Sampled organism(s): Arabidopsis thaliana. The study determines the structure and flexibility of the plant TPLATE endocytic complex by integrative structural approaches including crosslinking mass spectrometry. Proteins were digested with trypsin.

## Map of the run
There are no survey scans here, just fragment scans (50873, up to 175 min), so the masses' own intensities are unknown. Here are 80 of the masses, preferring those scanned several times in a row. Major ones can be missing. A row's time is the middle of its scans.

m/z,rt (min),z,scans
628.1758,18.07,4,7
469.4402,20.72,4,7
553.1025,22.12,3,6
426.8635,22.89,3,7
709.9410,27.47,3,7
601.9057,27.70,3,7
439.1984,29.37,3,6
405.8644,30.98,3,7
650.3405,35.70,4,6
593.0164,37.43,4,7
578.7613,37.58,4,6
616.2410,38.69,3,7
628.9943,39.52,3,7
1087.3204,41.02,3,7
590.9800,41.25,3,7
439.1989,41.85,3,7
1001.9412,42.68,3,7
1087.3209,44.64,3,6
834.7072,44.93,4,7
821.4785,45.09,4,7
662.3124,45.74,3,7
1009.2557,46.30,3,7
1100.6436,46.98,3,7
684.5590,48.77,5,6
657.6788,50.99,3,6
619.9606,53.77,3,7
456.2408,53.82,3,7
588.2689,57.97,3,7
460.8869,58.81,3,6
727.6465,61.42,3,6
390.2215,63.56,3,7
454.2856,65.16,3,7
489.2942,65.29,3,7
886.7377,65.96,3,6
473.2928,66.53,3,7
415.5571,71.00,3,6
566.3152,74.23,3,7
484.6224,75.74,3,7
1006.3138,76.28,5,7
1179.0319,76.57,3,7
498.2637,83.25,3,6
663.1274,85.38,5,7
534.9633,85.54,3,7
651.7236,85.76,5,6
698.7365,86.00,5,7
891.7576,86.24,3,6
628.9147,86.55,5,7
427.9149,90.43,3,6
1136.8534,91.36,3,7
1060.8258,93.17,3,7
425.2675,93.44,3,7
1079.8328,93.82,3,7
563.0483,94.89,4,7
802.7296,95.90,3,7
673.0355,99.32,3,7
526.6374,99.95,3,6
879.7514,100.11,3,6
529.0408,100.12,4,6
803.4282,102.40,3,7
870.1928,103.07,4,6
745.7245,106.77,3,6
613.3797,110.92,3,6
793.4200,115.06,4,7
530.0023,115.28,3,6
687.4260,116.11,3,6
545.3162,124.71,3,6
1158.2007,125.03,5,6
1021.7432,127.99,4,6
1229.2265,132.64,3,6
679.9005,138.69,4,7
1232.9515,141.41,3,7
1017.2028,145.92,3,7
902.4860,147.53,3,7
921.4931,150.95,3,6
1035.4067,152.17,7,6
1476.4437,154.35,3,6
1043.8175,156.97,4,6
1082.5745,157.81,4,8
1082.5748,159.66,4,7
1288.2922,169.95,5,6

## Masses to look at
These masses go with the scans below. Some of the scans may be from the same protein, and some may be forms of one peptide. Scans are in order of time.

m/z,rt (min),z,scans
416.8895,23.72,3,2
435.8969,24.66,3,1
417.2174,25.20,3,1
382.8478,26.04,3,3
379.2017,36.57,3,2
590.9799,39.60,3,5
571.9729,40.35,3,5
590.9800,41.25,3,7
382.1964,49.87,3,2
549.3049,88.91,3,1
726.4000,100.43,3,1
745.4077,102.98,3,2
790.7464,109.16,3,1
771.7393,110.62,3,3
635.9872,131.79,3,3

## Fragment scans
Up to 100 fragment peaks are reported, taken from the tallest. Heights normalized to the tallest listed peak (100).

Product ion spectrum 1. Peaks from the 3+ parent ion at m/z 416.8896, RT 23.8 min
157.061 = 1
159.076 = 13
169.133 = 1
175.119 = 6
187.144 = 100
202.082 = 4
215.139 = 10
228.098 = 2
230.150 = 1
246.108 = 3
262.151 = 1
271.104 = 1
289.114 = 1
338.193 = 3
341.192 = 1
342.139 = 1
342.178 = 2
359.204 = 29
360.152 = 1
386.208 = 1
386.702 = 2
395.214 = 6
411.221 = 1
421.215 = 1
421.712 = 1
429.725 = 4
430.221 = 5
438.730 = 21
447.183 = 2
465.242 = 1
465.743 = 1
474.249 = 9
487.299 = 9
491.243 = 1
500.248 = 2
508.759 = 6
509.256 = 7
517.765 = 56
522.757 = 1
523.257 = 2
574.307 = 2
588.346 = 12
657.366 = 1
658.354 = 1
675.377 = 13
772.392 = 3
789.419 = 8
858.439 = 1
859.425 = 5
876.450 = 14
Peptide candidates:
#1 TISASNSTKPSR (confident, 99%)
Fragment ions: {"159.076": "internal SA", "175.119": "y1", "187.144": "a2", "202.082": "internal SN", "215.139": "b2", "228.098": "internal SAS-18", "230.150": "internal TK", "246.108": "internal SAS", "262.151": "y2", "271.104": "internal SNS-18", "289.114": "internal SNS", "338.193": "y6(2+)", "341.192": "y3-18", "342.178": "y3-17", "359.204": "y3", "360.152": "internal SASN", "386.208": "y7-18(2+)", "386.702": "y7-17(2+)", "395.214": "y7(2+)", "429.725": "y8-18(2+)", "430.221": "y8-17(2+)", "438.730": "y8(2+)", "465.242": "y9-18(2+)", "465.743": "y9-18(2+)+i", "474.249": "y9(2+)", "487.299": "y4", "508.759": "y10-18(2+)", "509.256": "y10-17(2+)", "517.765": "y10(2+)", "574.307": "y11(2+)", "588.346": "y5", "657.366": "y6-18", "658.354": "y6-17", "675.377": "y6", "772.392": "y7-17", "789.419": "y7", "858.439": "y8-18", "859.425": "y8-17", "876.450": "y8"}

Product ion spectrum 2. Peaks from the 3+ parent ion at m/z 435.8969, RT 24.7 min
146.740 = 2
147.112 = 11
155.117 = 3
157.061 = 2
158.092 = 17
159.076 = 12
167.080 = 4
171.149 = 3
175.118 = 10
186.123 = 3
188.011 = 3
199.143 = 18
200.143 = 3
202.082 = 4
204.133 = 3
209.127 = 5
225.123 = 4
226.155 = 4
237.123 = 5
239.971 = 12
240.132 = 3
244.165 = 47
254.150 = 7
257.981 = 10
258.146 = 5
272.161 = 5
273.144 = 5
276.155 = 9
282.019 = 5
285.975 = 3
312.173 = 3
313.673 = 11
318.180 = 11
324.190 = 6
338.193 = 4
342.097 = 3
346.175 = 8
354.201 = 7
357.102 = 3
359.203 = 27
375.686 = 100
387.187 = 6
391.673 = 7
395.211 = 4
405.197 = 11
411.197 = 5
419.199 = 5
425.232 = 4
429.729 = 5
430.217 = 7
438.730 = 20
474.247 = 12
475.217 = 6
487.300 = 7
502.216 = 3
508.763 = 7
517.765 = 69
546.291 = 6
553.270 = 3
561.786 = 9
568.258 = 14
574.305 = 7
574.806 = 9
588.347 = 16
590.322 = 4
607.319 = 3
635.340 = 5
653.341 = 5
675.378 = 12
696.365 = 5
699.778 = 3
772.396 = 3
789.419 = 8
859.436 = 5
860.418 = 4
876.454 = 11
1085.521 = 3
Compared with scan 1, the neutral mass is about 57.02 Da heavier. The peaks in common include scan 1's y6, y6(2+), y7, y7(2+), y8, y8(2+), y10(2+) and y11(2+). Shifted by that mass: that scan's b2 to 272.161.
Peptide candidates:
#1 [+57.0215]-TISASNSTKPSR (probable, 85%)
Fragment ions: {"158.092": "y1-17", "159.076": "b1", "175.118": "y1", "202.082": "internal SN", "226.155": "internal KP", "244.165": "a2", "254.150": "b2-18", "272.161": "b2", "338.193": "y6(2+)", "359.203": "y3", "395.211": "y7(2+)", "429.729": "y8-18(2+)", "430.217": "parent-17(3+)", "438.730": "y8(2+)", "474.247": "b9(2+)", "487.300": "y4", "508.763": "y10-18(2+)", "517.765": "y10(2+)", "574.305": "y11(2+)", "574.806": "y11(2+)+i", "588.347": "y5", "653.341": "parent(2+)", "675.378": "y6", "772.396": "y7-17", "789.419": "y7", "859.436": "y8-17", "876.454": "y8"}

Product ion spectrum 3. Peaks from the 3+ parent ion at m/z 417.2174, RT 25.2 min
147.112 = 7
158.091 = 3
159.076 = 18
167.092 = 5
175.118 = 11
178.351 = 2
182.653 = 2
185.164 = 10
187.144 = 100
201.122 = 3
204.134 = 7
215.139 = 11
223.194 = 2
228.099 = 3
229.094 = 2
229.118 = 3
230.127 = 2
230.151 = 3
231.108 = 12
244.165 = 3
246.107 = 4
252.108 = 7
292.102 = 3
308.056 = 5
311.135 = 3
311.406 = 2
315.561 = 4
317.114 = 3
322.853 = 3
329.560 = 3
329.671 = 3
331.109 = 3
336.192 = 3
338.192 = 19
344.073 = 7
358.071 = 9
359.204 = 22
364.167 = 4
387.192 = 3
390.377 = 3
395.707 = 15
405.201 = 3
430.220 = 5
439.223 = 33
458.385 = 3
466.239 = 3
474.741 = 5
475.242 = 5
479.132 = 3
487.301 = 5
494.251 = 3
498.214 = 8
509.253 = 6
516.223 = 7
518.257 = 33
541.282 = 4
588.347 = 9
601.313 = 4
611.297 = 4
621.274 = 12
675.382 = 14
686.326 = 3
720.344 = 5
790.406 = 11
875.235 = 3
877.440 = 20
Relative to scan 1, this peptide measures about 0.98 Da heavier. The peaks in common include scan 1's b2, y1, y3, y4, y5, y6 and y6(2+). Moved by the same mass, divided by the ion's charge: that scan's y7 to 790.406, y7(2+) to 395.707, y8 to 877.440, y8(2+) to 439.223, y9(2+) to 474.741.
Peptide candidates:
#1 TISASN[+0.9840]STKPSR (confident, 99%)
Fragment ions: {"158.091": "y1-17", "159.076": "internal SA", "175.118": "y1", "187.144": "a2", "201.122": "internal IS", "215.139": "b2", "228.099": "internal SAS-18", "230.151": "internal TK", "246.107": "internal SAS", "338.192": "y6(2+)", "359.204": "y3", "387.192": "y7-17(2+)", "395.707": "y7(2+)", "430.220": "y8-18(2+)", "439.223": "y8(2+)", "474.741": "y9(2+)", "475.242": "y9(2+)+i", "487.301": "y4", "509.253": "y10-18(2+)", "518.257": "y10(2+)", "588.347": "y5", "675.382": "y6", "790.406": "y7", "877.440": "y8"}

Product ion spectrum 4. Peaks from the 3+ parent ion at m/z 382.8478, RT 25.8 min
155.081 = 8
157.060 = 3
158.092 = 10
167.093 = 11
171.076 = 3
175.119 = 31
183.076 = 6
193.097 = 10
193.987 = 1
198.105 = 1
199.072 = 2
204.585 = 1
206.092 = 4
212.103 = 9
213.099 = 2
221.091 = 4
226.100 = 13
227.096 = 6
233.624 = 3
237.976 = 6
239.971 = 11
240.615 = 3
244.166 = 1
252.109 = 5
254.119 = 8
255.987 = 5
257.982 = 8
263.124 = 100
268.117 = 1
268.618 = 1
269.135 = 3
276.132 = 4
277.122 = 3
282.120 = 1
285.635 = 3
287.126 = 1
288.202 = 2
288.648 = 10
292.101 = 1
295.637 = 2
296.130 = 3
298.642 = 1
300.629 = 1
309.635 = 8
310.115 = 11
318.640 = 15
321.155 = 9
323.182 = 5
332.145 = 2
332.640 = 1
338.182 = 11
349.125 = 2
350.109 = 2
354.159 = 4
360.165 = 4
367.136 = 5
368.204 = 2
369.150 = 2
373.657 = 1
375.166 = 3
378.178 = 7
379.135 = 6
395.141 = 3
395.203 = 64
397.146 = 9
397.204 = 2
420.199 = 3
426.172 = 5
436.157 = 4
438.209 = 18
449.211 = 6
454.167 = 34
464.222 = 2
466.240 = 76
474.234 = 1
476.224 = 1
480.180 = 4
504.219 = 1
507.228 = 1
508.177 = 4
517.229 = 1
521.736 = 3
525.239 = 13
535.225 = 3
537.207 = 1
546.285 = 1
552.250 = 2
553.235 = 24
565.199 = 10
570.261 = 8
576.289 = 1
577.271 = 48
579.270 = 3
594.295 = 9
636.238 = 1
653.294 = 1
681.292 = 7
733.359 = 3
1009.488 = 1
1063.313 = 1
Peptide candidates:
#1 [+57.0215]-SDHGVQAGYR (possible, 40%)
#2 SDH[+57.0215]GVQAGYR (unlikely, 30%)
These differ only in where the modification sits.
Fragment ions, taking the likeliest candidate: {"158.092": "y1-17", "175.119": "y1", "193.097": "internal GY-28", "198.105": "y3(2+)", "221.091": "internal GY", "233.624": "y4(2+)", "268.117": "b5-18(2+)", "277.122": "b5(2+)", "310.115": "internal DHG", "321.155": "y2-17", "332.145": "b6-18(2+)", "332.640": "b6-17(2+)", "338.182": "y2", "369.150": "a3", "378.178": "y3-17", "379.135": "b3-18", "395.203": "y3", "397.146": "b3", "426.172": "a4", "436.157": "b4-18", "449.211": "y4-17", "454.167": "b4", "466.240": "y4", "525.239": "a5", "535.225": "b5-18", "553.235": "b5", "577.271": "y5-17", "594.295": "y5", "653.294": "a6", "681.292": "b6", "733.359": "y7-17"}

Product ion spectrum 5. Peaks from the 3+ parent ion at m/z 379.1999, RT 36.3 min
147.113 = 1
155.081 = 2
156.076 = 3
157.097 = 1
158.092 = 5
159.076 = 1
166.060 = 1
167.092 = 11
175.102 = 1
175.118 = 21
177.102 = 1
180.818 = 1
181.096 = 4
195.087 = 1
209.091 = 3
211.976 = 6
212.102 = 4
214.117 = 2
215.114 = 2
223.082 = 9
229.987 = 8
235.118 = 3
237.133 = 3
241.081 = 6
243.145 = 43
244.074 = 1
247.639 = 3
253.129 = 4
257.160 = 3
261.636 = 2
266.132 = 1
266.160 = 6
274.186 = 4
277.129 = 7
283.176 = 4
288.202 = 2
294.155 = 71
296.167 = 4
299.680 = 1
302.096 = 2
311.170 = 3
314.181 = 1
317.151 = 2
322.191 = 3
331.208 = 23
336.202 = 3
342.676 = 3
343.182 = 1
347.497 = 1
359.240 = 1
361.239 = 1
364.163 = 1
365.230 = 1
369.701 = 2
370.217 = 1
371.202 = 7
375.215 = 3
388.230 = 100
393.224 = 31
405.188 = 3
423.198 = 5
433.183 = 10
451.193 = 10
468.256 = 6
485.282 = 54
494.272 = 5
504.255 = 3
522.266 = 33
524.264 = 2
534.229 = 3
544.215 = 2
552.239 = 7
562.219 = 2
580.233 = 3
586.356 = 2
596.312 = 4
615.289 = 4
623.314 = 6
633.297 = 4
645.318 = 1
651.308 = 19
Peptide candidates:
#1 [+57.0215]-VHVEEPGGVR (possible, 55%)
#2 VH[+57.0215]VEEPGGVR (unlikely, 30%)
These differ only in where the modification sits.
Fragment ions, taking the likeliest candidate: {"155.081": "internal PG", "157.097": "b1", "158.092": "y1-17", "175.118": "y1", "212.102": "internal PGG", "214.117": "internal GGV", "237.133": "internal HV", "243.145": "y5(2+)", "257.160": "y2-17", "261.636": "b4(2+)", "266.160": "a2", "274.186": "y2", "294.155": "b2", "311.170": "internal PGGV", "314.181": "y3-17", "317.151": "b5-18(2+)", "331.208": "y3", "365.230": "a3", "370.217": "y4-18", "371.202": "y4-17", "375.215": "b3-18", "388.230": "y4", "393.224": "b3", "468.256": "y5-17", "485.282": "y5", "494.272": "a4", "504.255": "b4-18", "522.266": "b4", "596.312": "y6-18", "623.314": "a5", "633.297": "b5-18", "651.308": "b5"}

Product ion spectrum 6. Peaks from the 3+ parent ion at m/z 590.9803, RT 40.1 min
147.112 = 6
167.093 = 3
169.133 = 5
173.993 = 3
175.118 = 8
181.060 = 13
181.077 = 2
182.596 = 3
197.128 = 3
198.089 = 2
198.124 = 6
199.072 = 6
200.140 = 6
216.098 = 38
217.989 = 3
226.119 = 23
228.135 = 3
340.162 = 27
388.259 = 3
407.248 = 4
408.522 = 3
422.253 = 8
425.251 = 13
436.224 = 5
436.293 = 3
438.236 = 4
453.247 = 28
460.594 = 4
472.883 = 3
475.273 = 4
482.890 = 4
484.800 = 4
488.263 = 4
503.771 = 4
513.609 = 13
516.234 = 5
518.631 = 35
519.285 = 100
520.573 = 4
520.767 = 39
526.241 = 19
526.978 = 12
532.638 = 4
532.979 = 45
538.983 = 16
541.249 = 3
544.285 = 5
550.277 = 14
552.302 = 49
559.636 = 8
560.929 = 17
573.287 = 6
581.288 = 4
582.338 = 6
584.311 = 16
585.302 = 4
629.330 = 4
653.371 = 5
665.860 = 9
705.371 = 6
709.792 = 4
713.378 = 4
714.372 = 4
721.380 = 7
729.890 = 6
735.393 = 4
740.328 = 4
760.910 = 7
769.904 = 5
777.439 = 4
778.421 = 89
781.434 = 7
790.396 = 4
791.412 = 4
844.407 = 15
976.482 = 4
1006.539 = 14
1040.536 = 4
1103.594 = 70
Peptide candidates:
#1 SQPQNLPPQQAH[+57.0215]QLK (probable, 90%)
Fragment ions: {"147.112": "y1", "198.089": "b2-18", "199.072": "b2-17", "216.098": "b2", "340.162": "internal PQN", "388.259": "y3", "453.247": "internal PQNL", "503.771": "y8(2+)", "519.285": "y13(3+)", "552.302": "y9(2+)", "582.338": "y4", "585.302": "parent-17(3+)", "653.371": "y5", "665.860": "y11(2+)", "721.380": "y12-17(2+)", "729.890": "y12(2+)", "769.904": "y13-17(2+)", "778.421": "y13(2+)", "781.434": "y6", "1006.539": "y8", "1103.594": "y9"}

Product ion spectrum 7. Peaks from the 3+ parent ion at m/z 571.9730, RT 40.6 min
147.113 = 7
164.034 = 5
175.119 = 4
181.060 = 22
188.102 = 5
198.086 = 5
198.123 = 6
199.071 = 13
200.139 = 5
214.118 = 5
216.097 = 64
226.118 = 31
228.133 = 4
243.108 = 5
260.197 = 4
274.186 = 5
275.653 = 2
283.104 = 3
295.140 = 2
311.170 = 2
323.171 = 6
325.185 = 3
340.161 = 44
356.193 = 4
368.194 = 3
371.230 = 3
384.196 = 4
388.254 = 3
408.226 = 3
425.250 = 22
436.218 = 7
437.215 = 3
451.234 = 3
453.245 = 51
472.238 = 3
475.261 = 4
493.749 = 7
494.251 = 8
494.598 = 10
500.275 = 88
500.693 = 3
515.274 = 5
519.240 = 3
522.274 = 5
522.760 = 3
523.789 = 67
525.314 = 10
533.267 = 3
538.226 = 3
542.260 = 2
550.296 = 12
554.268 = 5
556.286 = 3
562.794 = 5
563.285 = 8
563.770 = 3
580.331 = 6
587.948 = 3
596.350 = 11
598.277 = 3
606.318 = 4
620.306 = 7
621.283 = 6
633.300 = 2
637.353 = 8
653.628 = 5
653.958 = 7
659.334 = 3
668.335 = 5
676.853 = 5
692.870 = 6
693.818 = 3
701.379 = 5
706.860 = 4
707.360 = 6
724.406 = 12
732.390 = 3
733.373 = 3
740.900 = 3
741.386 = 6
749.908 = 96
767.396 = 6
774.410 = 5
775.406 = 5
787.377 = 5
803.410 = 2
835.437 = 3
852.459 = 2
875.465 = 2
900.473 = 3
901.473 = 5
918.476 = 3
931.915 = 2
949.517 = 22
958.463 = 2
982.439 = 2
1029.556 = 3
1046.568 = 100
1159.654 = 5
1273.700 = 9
Relative to scan 6, the neutral mass is about 57.02 Da lighter. The peaks in common include that scan's b2, y1 and y3. Shifted by that mass, divided by the ion's charge: that scan's y4 to 525.314, y5 to 596.350, y6 to 724.406, y8 to 949.517, y8(2+) to 475.261.
Peptide candidates:
#1 SQPQNLPPQQAHQLK (confident, 99%)
Fragment ions: {"147.113": "y1", "188.102": "a2", "198.086": "b2-18", "198.123": "internal QP-28", "199.071": "b2-17", "200.139": "internal NL-28", "216.097": "b2", "226.118": "internal QP", "228.133": "internal NL", "243.108": "internal QN", "260.197": "y2", "295.140": "b3-18", "323.171": "internal PPQ", "325.185": "internal NLP", "340.161": "internal PQN", "356.193": "internal QNL", "371.230": "y3-17", "388.254": "y3", "453.245": "internal PQNL", "475.261": "y8(2+)", "500.275": "y13(3+)", "515.274": "y9-17(2+)", "523.789": "y9(2+)", "525.314": "y4", "538.226": "b5-17", "550.296": "internal PQNLP", "580.331": "y10(2+)", "596.350": "y5", "637.353": "y11(2+)", "668.335": "b6", "692.870": "y12-17(2+)", "701.379": "y12(2+)", "724.406": "y6", "741.386": "y13-17(2+)", "749.908": "y13(2+)", "835.437": "y7-17", "852.459": "y7", "949.517": "y8", "1046.568": "y9", "1159.654": "y10", "1273.700": "y11"}

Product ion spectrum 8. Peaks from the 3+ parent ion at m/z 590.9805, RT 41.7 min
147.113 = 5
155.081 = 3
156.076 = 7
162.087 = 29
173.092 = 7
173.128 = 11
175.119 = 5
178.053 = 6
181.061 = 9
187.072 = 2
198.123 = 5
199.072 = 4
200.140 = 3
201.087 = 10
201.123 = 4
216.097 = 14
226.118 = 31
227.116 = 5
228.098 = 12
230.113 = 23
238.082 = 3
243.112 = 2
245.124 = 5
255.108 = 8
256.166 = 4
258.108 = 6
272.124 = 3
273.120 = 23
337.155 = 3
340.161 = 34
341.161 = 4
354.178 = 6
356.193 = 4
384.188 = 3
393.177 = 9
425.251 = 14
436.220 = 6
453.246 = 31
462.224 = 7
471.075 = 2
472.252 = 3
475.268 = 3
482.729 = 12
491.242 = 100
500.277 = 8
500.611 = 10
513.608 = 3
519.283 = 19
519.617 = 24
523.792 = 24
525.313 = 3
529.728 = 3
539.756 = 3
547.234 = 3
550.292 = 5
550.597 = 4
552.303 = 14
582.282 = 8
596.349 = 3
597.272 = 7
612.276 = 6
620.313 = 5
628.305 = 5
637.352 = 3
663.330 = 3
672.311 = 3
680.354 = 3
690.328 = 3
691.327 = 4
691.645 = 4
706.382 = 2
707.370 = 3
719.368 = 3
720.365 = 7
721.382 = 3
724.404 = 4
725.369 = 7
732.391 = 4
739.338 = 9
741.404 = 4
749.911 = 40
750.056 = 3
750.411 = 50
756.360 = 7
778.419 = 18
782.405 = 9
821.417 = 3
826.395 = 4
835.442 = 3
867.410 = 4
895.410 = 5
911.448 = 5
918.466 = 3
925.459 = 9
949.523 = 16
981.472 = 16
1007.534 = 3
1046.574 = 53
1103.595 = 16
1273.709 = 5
Against scan 7, this peptide measures about 57.02 Da heavier. Shared peaks include that scan's y8, y8(2+), y9, y9(2+), y11, y11(2+), y13(2+) and y13(3+). Moved by the same mass: that scan's b2 to 273.120, b6 to 725.369.
Peptide candidates:
#1 [+57.0215]-SQPQNLPPQQAHQLK (likely, 70%)
Fragment ions: {"147.113": "y1", "245.124": "a2", "255.108": "b2-18", "273.120": "b2", "340.161": "internal PQN", "354.178": "internal QPQ", "356.193": "internal QNL", "453.246": "internal PQNL", "475.268": "y8(2+)", "500.277": "y13(3+)", "500.611": "y13(3+)+i", "523.792": "y9(2+)", "525.313": "y4", "596.349": "y5", "612.276": "b5", "637.352": "y11(2+)", "690.328": "internal PQQAHQ", "707.370": "y6-17", "724.404": "y6", "725.369": "b6", "741.404": "y13-17(2+)", "749.911": "y13(2+)", "750.411": "y13(2+)+i", "756.360": "b13(2+)", "835.442": "y7-17", "949.523": "y8", "1046.574": "y9", "1273.709": "y11"}

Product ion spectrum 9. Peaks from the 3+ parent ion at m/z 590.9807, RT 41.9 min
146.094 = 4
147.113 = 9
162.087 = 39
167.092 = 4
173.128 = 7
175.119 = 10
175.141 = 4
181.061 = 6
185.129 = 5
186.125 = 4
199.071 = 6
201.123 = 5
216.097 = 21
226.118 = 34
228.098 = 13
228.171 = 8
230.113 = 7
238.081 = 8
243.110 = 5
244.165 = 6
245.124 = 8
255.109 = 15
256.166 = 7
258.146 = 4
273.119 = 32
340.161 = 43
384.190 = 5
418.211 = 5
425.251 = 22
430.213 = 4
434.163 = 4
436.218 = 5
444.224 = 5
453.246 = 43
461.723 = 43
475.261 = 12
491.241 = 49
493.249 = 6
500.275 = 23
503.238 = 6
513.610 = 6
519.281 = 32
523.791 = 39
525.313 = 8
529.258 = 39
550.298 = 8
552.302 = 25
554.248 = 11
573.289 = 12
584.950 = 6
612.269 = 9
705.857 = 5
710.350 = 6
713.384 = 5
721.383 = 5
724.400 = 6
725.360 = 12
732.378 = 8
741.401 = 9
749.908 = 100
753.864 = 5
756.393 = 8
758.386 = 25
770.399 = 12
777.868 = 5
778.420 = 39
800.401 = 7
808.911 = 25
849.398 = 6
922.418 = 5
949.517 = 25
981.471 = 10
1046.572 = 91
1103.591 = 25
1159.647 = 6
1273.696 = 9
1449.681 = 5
Compared with scan 7, this peptide measures about 57.02 Da heavier. The peaks in common include that scan's y8, y8(2+), y9, y9(2+), y10, y11, y13(2+) and y13(3+). Moved by the same mass: scan 7's b2 to 273.119, b6 to 725.360.
Peptide candidates:
#1 [+57.0215]-SQPQNLPPQQAHQLK (likely, 65%)
Fragment ions: {"147.113": "y1", "245.124": "a2", "255.109": "b2-18", "273.119": "b2", "340.161": "internal PQN", "453.246": "internal PQNL", "475.261": "y8(2+)", "500.275": "y13(3+)", "523.791": "y9(2+)", "525.313": "y4", "550.298": "internal PQNLP", "612.269": "b5", "725.360": "b6", "741.401": "y13-17(2+)", "749.908": "y13(2+)", "949.517": "y8", "1046.572": "y9", "1159.647": "y10", "1273.696": "y11"}

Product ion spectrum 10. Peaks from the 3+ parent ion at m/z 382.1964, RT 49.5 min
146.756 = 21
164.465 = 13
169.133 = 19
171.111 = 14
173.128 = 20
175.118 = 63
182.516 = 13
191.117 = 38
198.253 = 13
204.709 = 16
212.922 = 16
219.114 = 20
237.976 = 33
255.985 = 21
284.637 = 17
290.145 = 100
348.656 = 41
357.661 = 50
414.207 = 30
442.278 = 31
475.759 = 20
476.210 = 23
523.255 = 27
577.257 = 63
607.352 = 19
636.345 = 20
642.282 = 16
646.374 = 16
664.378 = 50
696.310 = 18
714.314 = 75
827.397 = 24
Peptide candidates:
#1 VAFLHTADDR (confident, 99%)
Fragment ions: {"171.111": "b2", "175.118": "y1", "191.117": "internal AF-28", "219.114": "internal AF", "290.145": "y2", "348.656": "y6-18(2+)", "357.661": "y6(2+)", "414.207": "y7(2+)", "476.210": "y4", "523.255": "y9(2+)", "577.257": "y5", "696.310": "y6-18", "714.314": "y6", "827.397": "y7"}

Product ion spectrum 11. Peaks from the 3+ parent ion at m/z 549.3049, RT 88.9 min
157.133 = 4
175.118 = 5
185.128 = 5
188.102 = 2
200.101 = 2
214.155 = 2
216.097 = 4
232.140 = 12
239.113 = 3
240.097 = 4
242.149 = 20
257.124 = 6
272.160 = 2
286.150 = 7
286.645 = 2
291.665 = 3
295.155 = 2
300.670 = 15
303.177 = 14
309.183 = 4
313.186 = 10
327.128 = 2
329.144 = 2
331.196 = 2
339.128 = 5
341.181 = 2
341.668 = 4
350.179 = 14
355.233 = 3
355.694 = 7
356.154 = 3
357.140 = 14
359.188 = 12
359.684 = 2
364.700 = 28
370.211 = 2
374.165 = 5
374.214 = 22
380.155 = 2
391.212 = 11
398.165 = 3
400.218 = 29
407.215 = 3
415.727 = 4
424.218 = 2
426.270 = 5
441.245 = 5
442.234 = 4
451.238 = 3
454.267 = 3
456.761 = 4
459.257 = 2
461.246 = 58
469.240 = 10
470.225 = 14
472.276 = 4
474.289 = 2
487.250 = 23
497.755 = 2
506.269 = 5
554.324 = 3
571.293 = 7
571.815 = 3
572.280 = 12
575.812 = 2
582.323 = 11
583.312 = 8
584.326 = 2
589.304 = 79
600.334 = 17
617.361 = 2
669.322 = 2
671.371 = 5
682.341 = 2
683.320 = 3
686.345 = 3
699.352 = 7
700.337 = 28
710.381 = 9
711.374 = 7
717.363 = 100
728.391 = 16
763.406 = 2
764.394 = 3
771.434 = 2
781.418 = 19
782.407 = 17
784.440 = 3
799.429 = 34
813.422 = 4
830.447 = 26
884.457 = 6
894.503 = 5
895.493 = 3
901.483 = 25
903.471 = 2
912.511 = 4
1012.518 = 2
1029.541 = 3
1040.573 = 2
Peptide candidates:
#1 LQINQIHAE[-18.0106]IEDLK (possible, 40%)
#2 LQINQIHAEIED[-18.0106]LK (unlikely, 5%)
These differ only in where the modification sits.
Fragment ions, taking the likeliest candidate: {"214.155": "a2", "242.149": "b2", "300.670": "y5-17(2+)", "309.183": "y5(2+)", "355.233": "b3", "355.694": "y6-18(2+)", "364.700": "y6(2+)", "391.212": "y7-18(2+)", "400.218": "y7(2+)", "415.727": "b7-17(2+)", "487.250": "y4-17", "506.269": "b9-18(2+)", "571.815": "b10(2+)", "589.304": "y10(2+)", "600.334": "y5-17", "617.361": "y5", "710.381": "y6-18", "711.374": "y6-17", "728.391": "y6", "781.418": "y7-18", "782.407": "y7-17", "799.429": "y7", "830.447": "b7-17", "901.483": "b8-17", "1012.518": "b9-17", "1029.541": "b9"}

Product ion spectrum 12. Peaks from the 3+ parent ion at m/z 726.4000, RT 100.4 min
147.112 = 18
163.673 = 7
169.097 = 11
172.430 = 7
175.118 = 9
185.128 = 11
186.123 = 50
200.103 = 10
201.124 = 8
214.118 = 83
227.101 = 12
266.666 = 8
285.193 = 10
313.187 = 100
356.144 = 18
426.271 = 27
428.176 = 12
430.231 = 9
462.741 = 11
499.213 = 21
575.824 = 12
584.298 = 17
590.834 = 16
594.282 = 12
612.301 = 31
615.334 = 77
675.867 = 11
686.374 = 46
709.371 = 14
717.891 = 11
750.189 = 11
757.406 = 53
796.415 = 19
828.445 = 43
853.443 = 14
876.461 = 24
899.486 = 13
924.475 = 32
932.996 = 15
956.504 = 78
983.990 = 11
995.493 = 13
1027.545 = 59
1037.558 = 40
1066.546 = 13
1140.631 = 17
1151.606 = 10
Peptide candidates:
#1 NVVLPTGGDAIIAGAAAAPEEIK (confident, 99%)
Fragment ions: {"147.112": "y1", "169.097": "internal AP", "185.128": "internal AI", "186.123": "a2", "200.103": "internal AGA", "214.118": "b2", "227.101": "internal PE", "285.193": "a3", "313.187": "b3", "356.144": "internal PEE", "426.271": "b4", "428.176": "internal PTGGD", "499.213": "internal PTGGDA", "615.334": "y5", "686.374": "y6", "757.406": "y7", "828.445": "y8", "853.443": "b9", "876.461": "y19(2+)", "899.486": "y9", "924.475": "b10", "932.996": "y20(2+)", "956.504": "y10", "1027.545": "y11", "1037.558": "b11", "1140.631": "y12"}

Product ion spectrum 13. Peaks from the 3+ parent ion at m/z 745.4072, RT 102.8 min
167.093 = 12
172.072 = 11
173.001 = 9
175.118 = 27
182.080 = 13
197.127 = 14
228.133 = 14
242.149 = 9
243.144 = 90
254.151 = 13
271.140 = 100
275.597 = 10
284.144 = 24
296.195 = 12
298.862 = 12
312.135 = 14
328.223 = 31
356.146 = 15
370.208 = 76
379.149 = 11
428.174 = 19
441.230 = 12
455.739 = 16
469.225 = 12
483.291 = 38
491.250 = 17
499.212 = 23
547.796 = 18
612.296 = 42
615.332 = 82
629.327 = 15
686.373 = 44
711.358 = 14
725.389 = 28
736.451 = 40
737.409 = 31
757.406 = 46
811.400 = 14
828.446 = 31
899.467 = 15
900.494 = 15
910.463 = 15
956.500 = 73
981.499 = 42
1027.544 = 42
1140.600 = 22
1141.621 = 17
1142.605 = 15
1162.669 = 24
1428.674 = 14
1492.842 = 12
Compared with scan 12, this peptide measures about 57.02 Da heavier. Recurring here: scan 12's y5, y6, y7, y8, y10 and y11. Moved by the same mass: that scan's b2 to 271.140, b3 to 370.208, b4 to 483.291, b9 to 910.463, b10 to 981.499.
Peptide candidates:
#1 [+57.0215]-NVVLPTGGDAIIAGAAAAPEEIK (probable, 85%)
Fragment ions: {"172.072": "b1", "242.149": "internal IAG", "243.144": "a2", "271.140": "b2", "356.146": "internal PEE", "370.208": "b3", "428.174": "internal PTGGD", "469.225": "internal PEEI", "483.291": "b4", "499.212": "internal PTGGDA", "615.332": "y5", "686.373": "y6", "757.406": "y7", "828.446": "y8", "910.463": "b9", "956.500": "y10", "981.499": "b10", "1027.544": "y11"}

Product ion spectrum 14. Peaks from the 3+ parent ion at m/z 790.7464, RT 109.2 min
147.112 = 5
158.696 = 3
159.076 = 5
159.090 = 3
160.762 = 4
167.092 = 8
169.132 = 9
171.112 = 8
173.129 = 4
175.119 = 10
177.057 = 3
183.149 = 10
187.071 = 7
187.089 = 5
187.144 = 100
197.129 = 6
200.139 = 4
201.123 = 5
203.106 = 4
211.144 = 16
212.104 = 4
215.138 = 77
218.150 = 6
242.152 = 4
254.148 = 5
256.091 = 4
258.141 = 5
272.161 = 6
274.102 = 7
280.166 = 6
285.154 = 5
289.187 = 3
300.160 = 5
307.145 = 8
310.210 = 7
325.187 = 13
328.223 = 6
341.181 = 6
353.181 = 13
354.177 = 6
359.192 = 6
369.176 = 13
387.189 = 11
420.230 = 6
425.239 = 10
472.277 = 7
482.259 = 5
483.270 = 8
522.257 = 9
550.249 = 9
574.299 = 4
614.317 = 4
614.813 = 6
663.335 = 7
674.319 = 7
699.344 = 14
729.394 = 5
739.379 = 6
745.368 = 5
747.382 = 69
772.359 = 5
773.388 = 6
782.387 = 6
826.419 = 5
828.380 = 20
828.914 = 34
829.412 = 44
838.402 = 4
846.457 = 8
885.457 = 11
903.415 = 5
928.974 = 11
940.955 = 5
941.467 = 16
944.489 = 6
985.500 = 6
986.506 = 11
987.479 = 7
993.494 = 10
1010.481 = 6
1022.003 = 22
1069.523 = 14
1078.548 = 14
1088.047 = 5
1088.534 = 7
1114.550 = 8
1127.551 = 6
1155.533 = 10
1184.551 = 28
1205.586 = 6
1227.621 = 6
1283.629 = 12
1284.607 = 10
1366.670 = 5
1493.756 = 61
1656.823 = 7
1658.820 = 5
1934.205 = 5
Peptide candidates:
#1 TLLGESLYPLVDQIESEH[+57.0215]AAK (probable, 90%)
Fragment ions: {"147.112": "y1", "159.076": "internal GE-28", "171.112": "internal LG", "183.149": "internal PL-28", "187.071": "internal GE", "187.144": "a2", "197.129": "b2-18", "200.139": "y2-18", "201.123": "y2-17", "211.144": "internal PL", "215.138": "b2", "218.150": "y2", "256.091": "internal GES-18", "272.161": "y3-17", "274.102": "internal GES", "289.187": "y3", "310.210": "b3-18", "328.223": "b3", "387.189": "internal LGES", "425.239": "internal PLVD", "483.270": "y4", "699.344": "y6", "747.382": "y13(2+)", "828.380": "y7", "828.914": "y14(2+)", "829.412": "y14(2+)+i", "885.457": "y15(2+)", "928.974": "y16(2+)", "941.467": "y8", "993.494": "y17(2+)", "1022.003": "y18(2+)", "1069.523": "y9", "1078.548": "y19(2+)", "1184.551": "y10", "1283.629": "y11", "1493.756": "y13", "1656.823": "y14"}

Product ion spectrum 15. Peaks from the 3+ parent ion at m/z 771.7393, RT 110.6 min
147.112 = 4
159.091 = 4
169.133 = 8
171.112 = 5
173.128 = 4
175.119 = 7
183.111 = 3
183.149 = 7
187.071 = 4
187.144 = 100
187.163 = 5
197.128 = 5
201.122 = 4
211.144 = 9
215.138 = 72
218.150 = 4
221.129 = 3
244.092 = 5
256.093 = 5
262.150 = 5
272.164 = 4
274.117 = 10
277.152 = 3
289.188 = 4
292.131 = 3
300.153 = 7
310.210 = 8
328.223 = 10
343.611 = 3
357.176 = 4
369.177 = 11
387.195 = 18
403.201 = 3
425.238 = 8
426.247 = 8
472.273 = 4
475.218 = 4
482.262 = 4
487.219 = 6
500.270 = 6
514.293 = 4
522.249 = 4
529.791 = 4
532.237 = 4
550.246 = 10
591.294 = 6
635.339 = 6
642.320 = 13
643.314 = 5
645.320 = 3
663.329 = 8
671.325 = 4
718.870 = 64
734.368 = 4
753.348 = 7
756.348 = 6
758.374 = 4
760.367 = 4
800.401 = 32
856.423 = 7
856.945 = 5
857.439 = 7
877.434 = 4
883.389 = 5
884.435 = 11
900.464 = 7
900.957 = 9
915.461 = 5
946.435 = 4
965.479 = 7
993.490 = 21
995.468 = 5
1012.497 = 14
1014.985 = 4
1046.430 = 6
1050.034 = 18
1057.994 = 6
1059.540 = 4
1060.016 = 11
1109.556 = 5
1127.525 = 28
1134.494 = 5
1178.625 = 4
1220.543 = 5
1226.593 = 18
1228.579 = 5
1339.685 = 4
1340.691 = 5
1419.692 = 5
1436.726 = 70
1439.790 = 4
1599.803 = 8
Relative to scan 14, the neutral mass is about 57.02 Da lighter. Shared peaks include scan 14's b2, b3, y1, y2 and y3. Shifted by that mass: that scan's y4 to 426.247, y6 to 642.320, y8 to 884.435, y9 to 1012.497, y10 to 1127.525.
Peptide candidates:
#1 TLLGESLYPLVDQIESEHAAK (confident, 99%)
Fragment ions: {"147.112": "y1", "171.112": "internal LG", "183.149": "internal PL-28", "187.071": "internal GE", "187.144": "a2", "197.128": "b2-18", "201.122": "y2-17", "211.144": "internal PL", "215.138": "b2", "218.150": "y2", "244.092": "internal DQ", "272.164": "y3-17", "277.152": "internal LY", "289.188": "y3", "300.153": "internal LGE", "310.210": "b3-18", "328.223": "b3", "357.176": "internal DQI", "425.238": "internal PLVD", "426.247": "y4", "514.293": "b5", "642.320": "y6", "718.870": "y13(2+)", "753.348": "y7-18", "800.401": "y14(2+)", "856.945": "y15(2+)", "857.439": "y15(2+)+i", "884.435": "y8", "900.464": "y16(2+)", "900.957": "y16(2+)+i", "993.490": "y18(2+)", "995.468": "y9-17", "1012.497": "y9", "1050.034": "y19(2+)", "1127.525": "y10", "1226.593": "y11", "1339.685": "y12", "1340.691": "y12+i", "1419.692": "y13-17", "1436.726": "y13", "1599.803": "y14"}

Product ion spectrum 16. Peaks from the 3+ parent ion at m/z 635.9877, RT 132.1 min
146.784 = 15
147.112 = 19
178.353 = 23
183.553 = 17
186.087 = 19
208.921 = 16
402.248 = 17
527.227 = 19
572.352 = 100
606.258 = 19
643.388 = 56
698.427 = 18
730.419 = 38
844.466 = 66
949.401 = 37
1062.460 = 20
Peptide candidates:
#1 SDDWFLNALNSAGLLNR (probable, 90%)
Fragment ions: {"186.087": "internal NA", "402.248": "y3", "572.352": "y5", "643.388": "y6", "730.419": "y7", "844.466": "y8", "949.401": "b8"}

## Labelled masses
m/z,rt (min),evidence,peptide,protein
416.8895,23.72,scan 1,TISASNSTKPSR,PB1 domain-containing protein (A0A654EQW2)
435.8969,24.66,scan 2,[+57.0215]-TISASNSTKPSR,PB1 domain-containing protein (A0A654EQW2)
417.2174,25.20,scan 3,TISASN[+0.9840]STKPSR,PB1 domain-containing protein (A0A654EQW2)
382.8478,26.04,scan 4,[+57.0215]-SDHGVQAGYR (only a guess),"PB1 domain-containing protein (A0A654EQW2), if the peptide is right"
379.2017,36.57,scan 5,[+57.0215]-VHVEEPGGVR (site uncertain),PB1 domain-containing protein (A0A654EQW2)
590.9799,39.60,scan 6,SQPQNLPPQQAH[+57.0215]QLK,PB1 domain-containing protein (A0A654EQW2)
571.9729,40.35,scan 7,SQPQNLPPQQAHQLK,PB1 domain-containing protein (A0A654EQW2)
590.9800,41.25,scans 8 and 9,[+57.0215]-SQPQNLPPQQAHQLK (uncertain),"PB1 domain-containing protein (A0A654EQW2), if the peptide is right"
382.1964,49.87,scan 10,VAFLHTADDR,ELP1
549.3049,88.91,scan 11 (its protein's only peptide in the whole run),LQINQIHAE[-18.0106]IEDLK (only a guess),"A_TM021B04.1 protein (O04653), if the peptide is right (rests on one peptide)"
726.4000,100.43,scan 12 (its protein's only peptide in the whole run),NVVLPTGGDAIIAGAAAAPEEIK,CBF5 (rests on one peptide)
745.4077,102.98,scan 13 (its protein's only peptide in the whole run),[+57.0215]-NVVLPTGGDAIIAGAAAAPEEIK,CBF5 (rests on one peptide)
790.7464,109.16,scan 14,TLLGESLYPLVDQIESEH[+57.0215]AAK,PAB4
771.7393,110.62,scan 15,TLLGESLYPLVDQIESEHAAK,PAB4
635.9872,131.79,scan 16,SDDWFLNALNSAGLLNR,PB1 domain-containing protein (A0A654EQW2)

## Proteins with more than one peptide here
- Scans 1, 2, 3, 5, 6, 7 and 16: 4 peptides of PB1 domain-containing protein (AN1_LOCUS7164, A0A654EQW2). These scans cover residues 162-173, 199-215, 308-317 and 403-417 of its 720 residues. Scans 4, 8 and 9 may belong here too.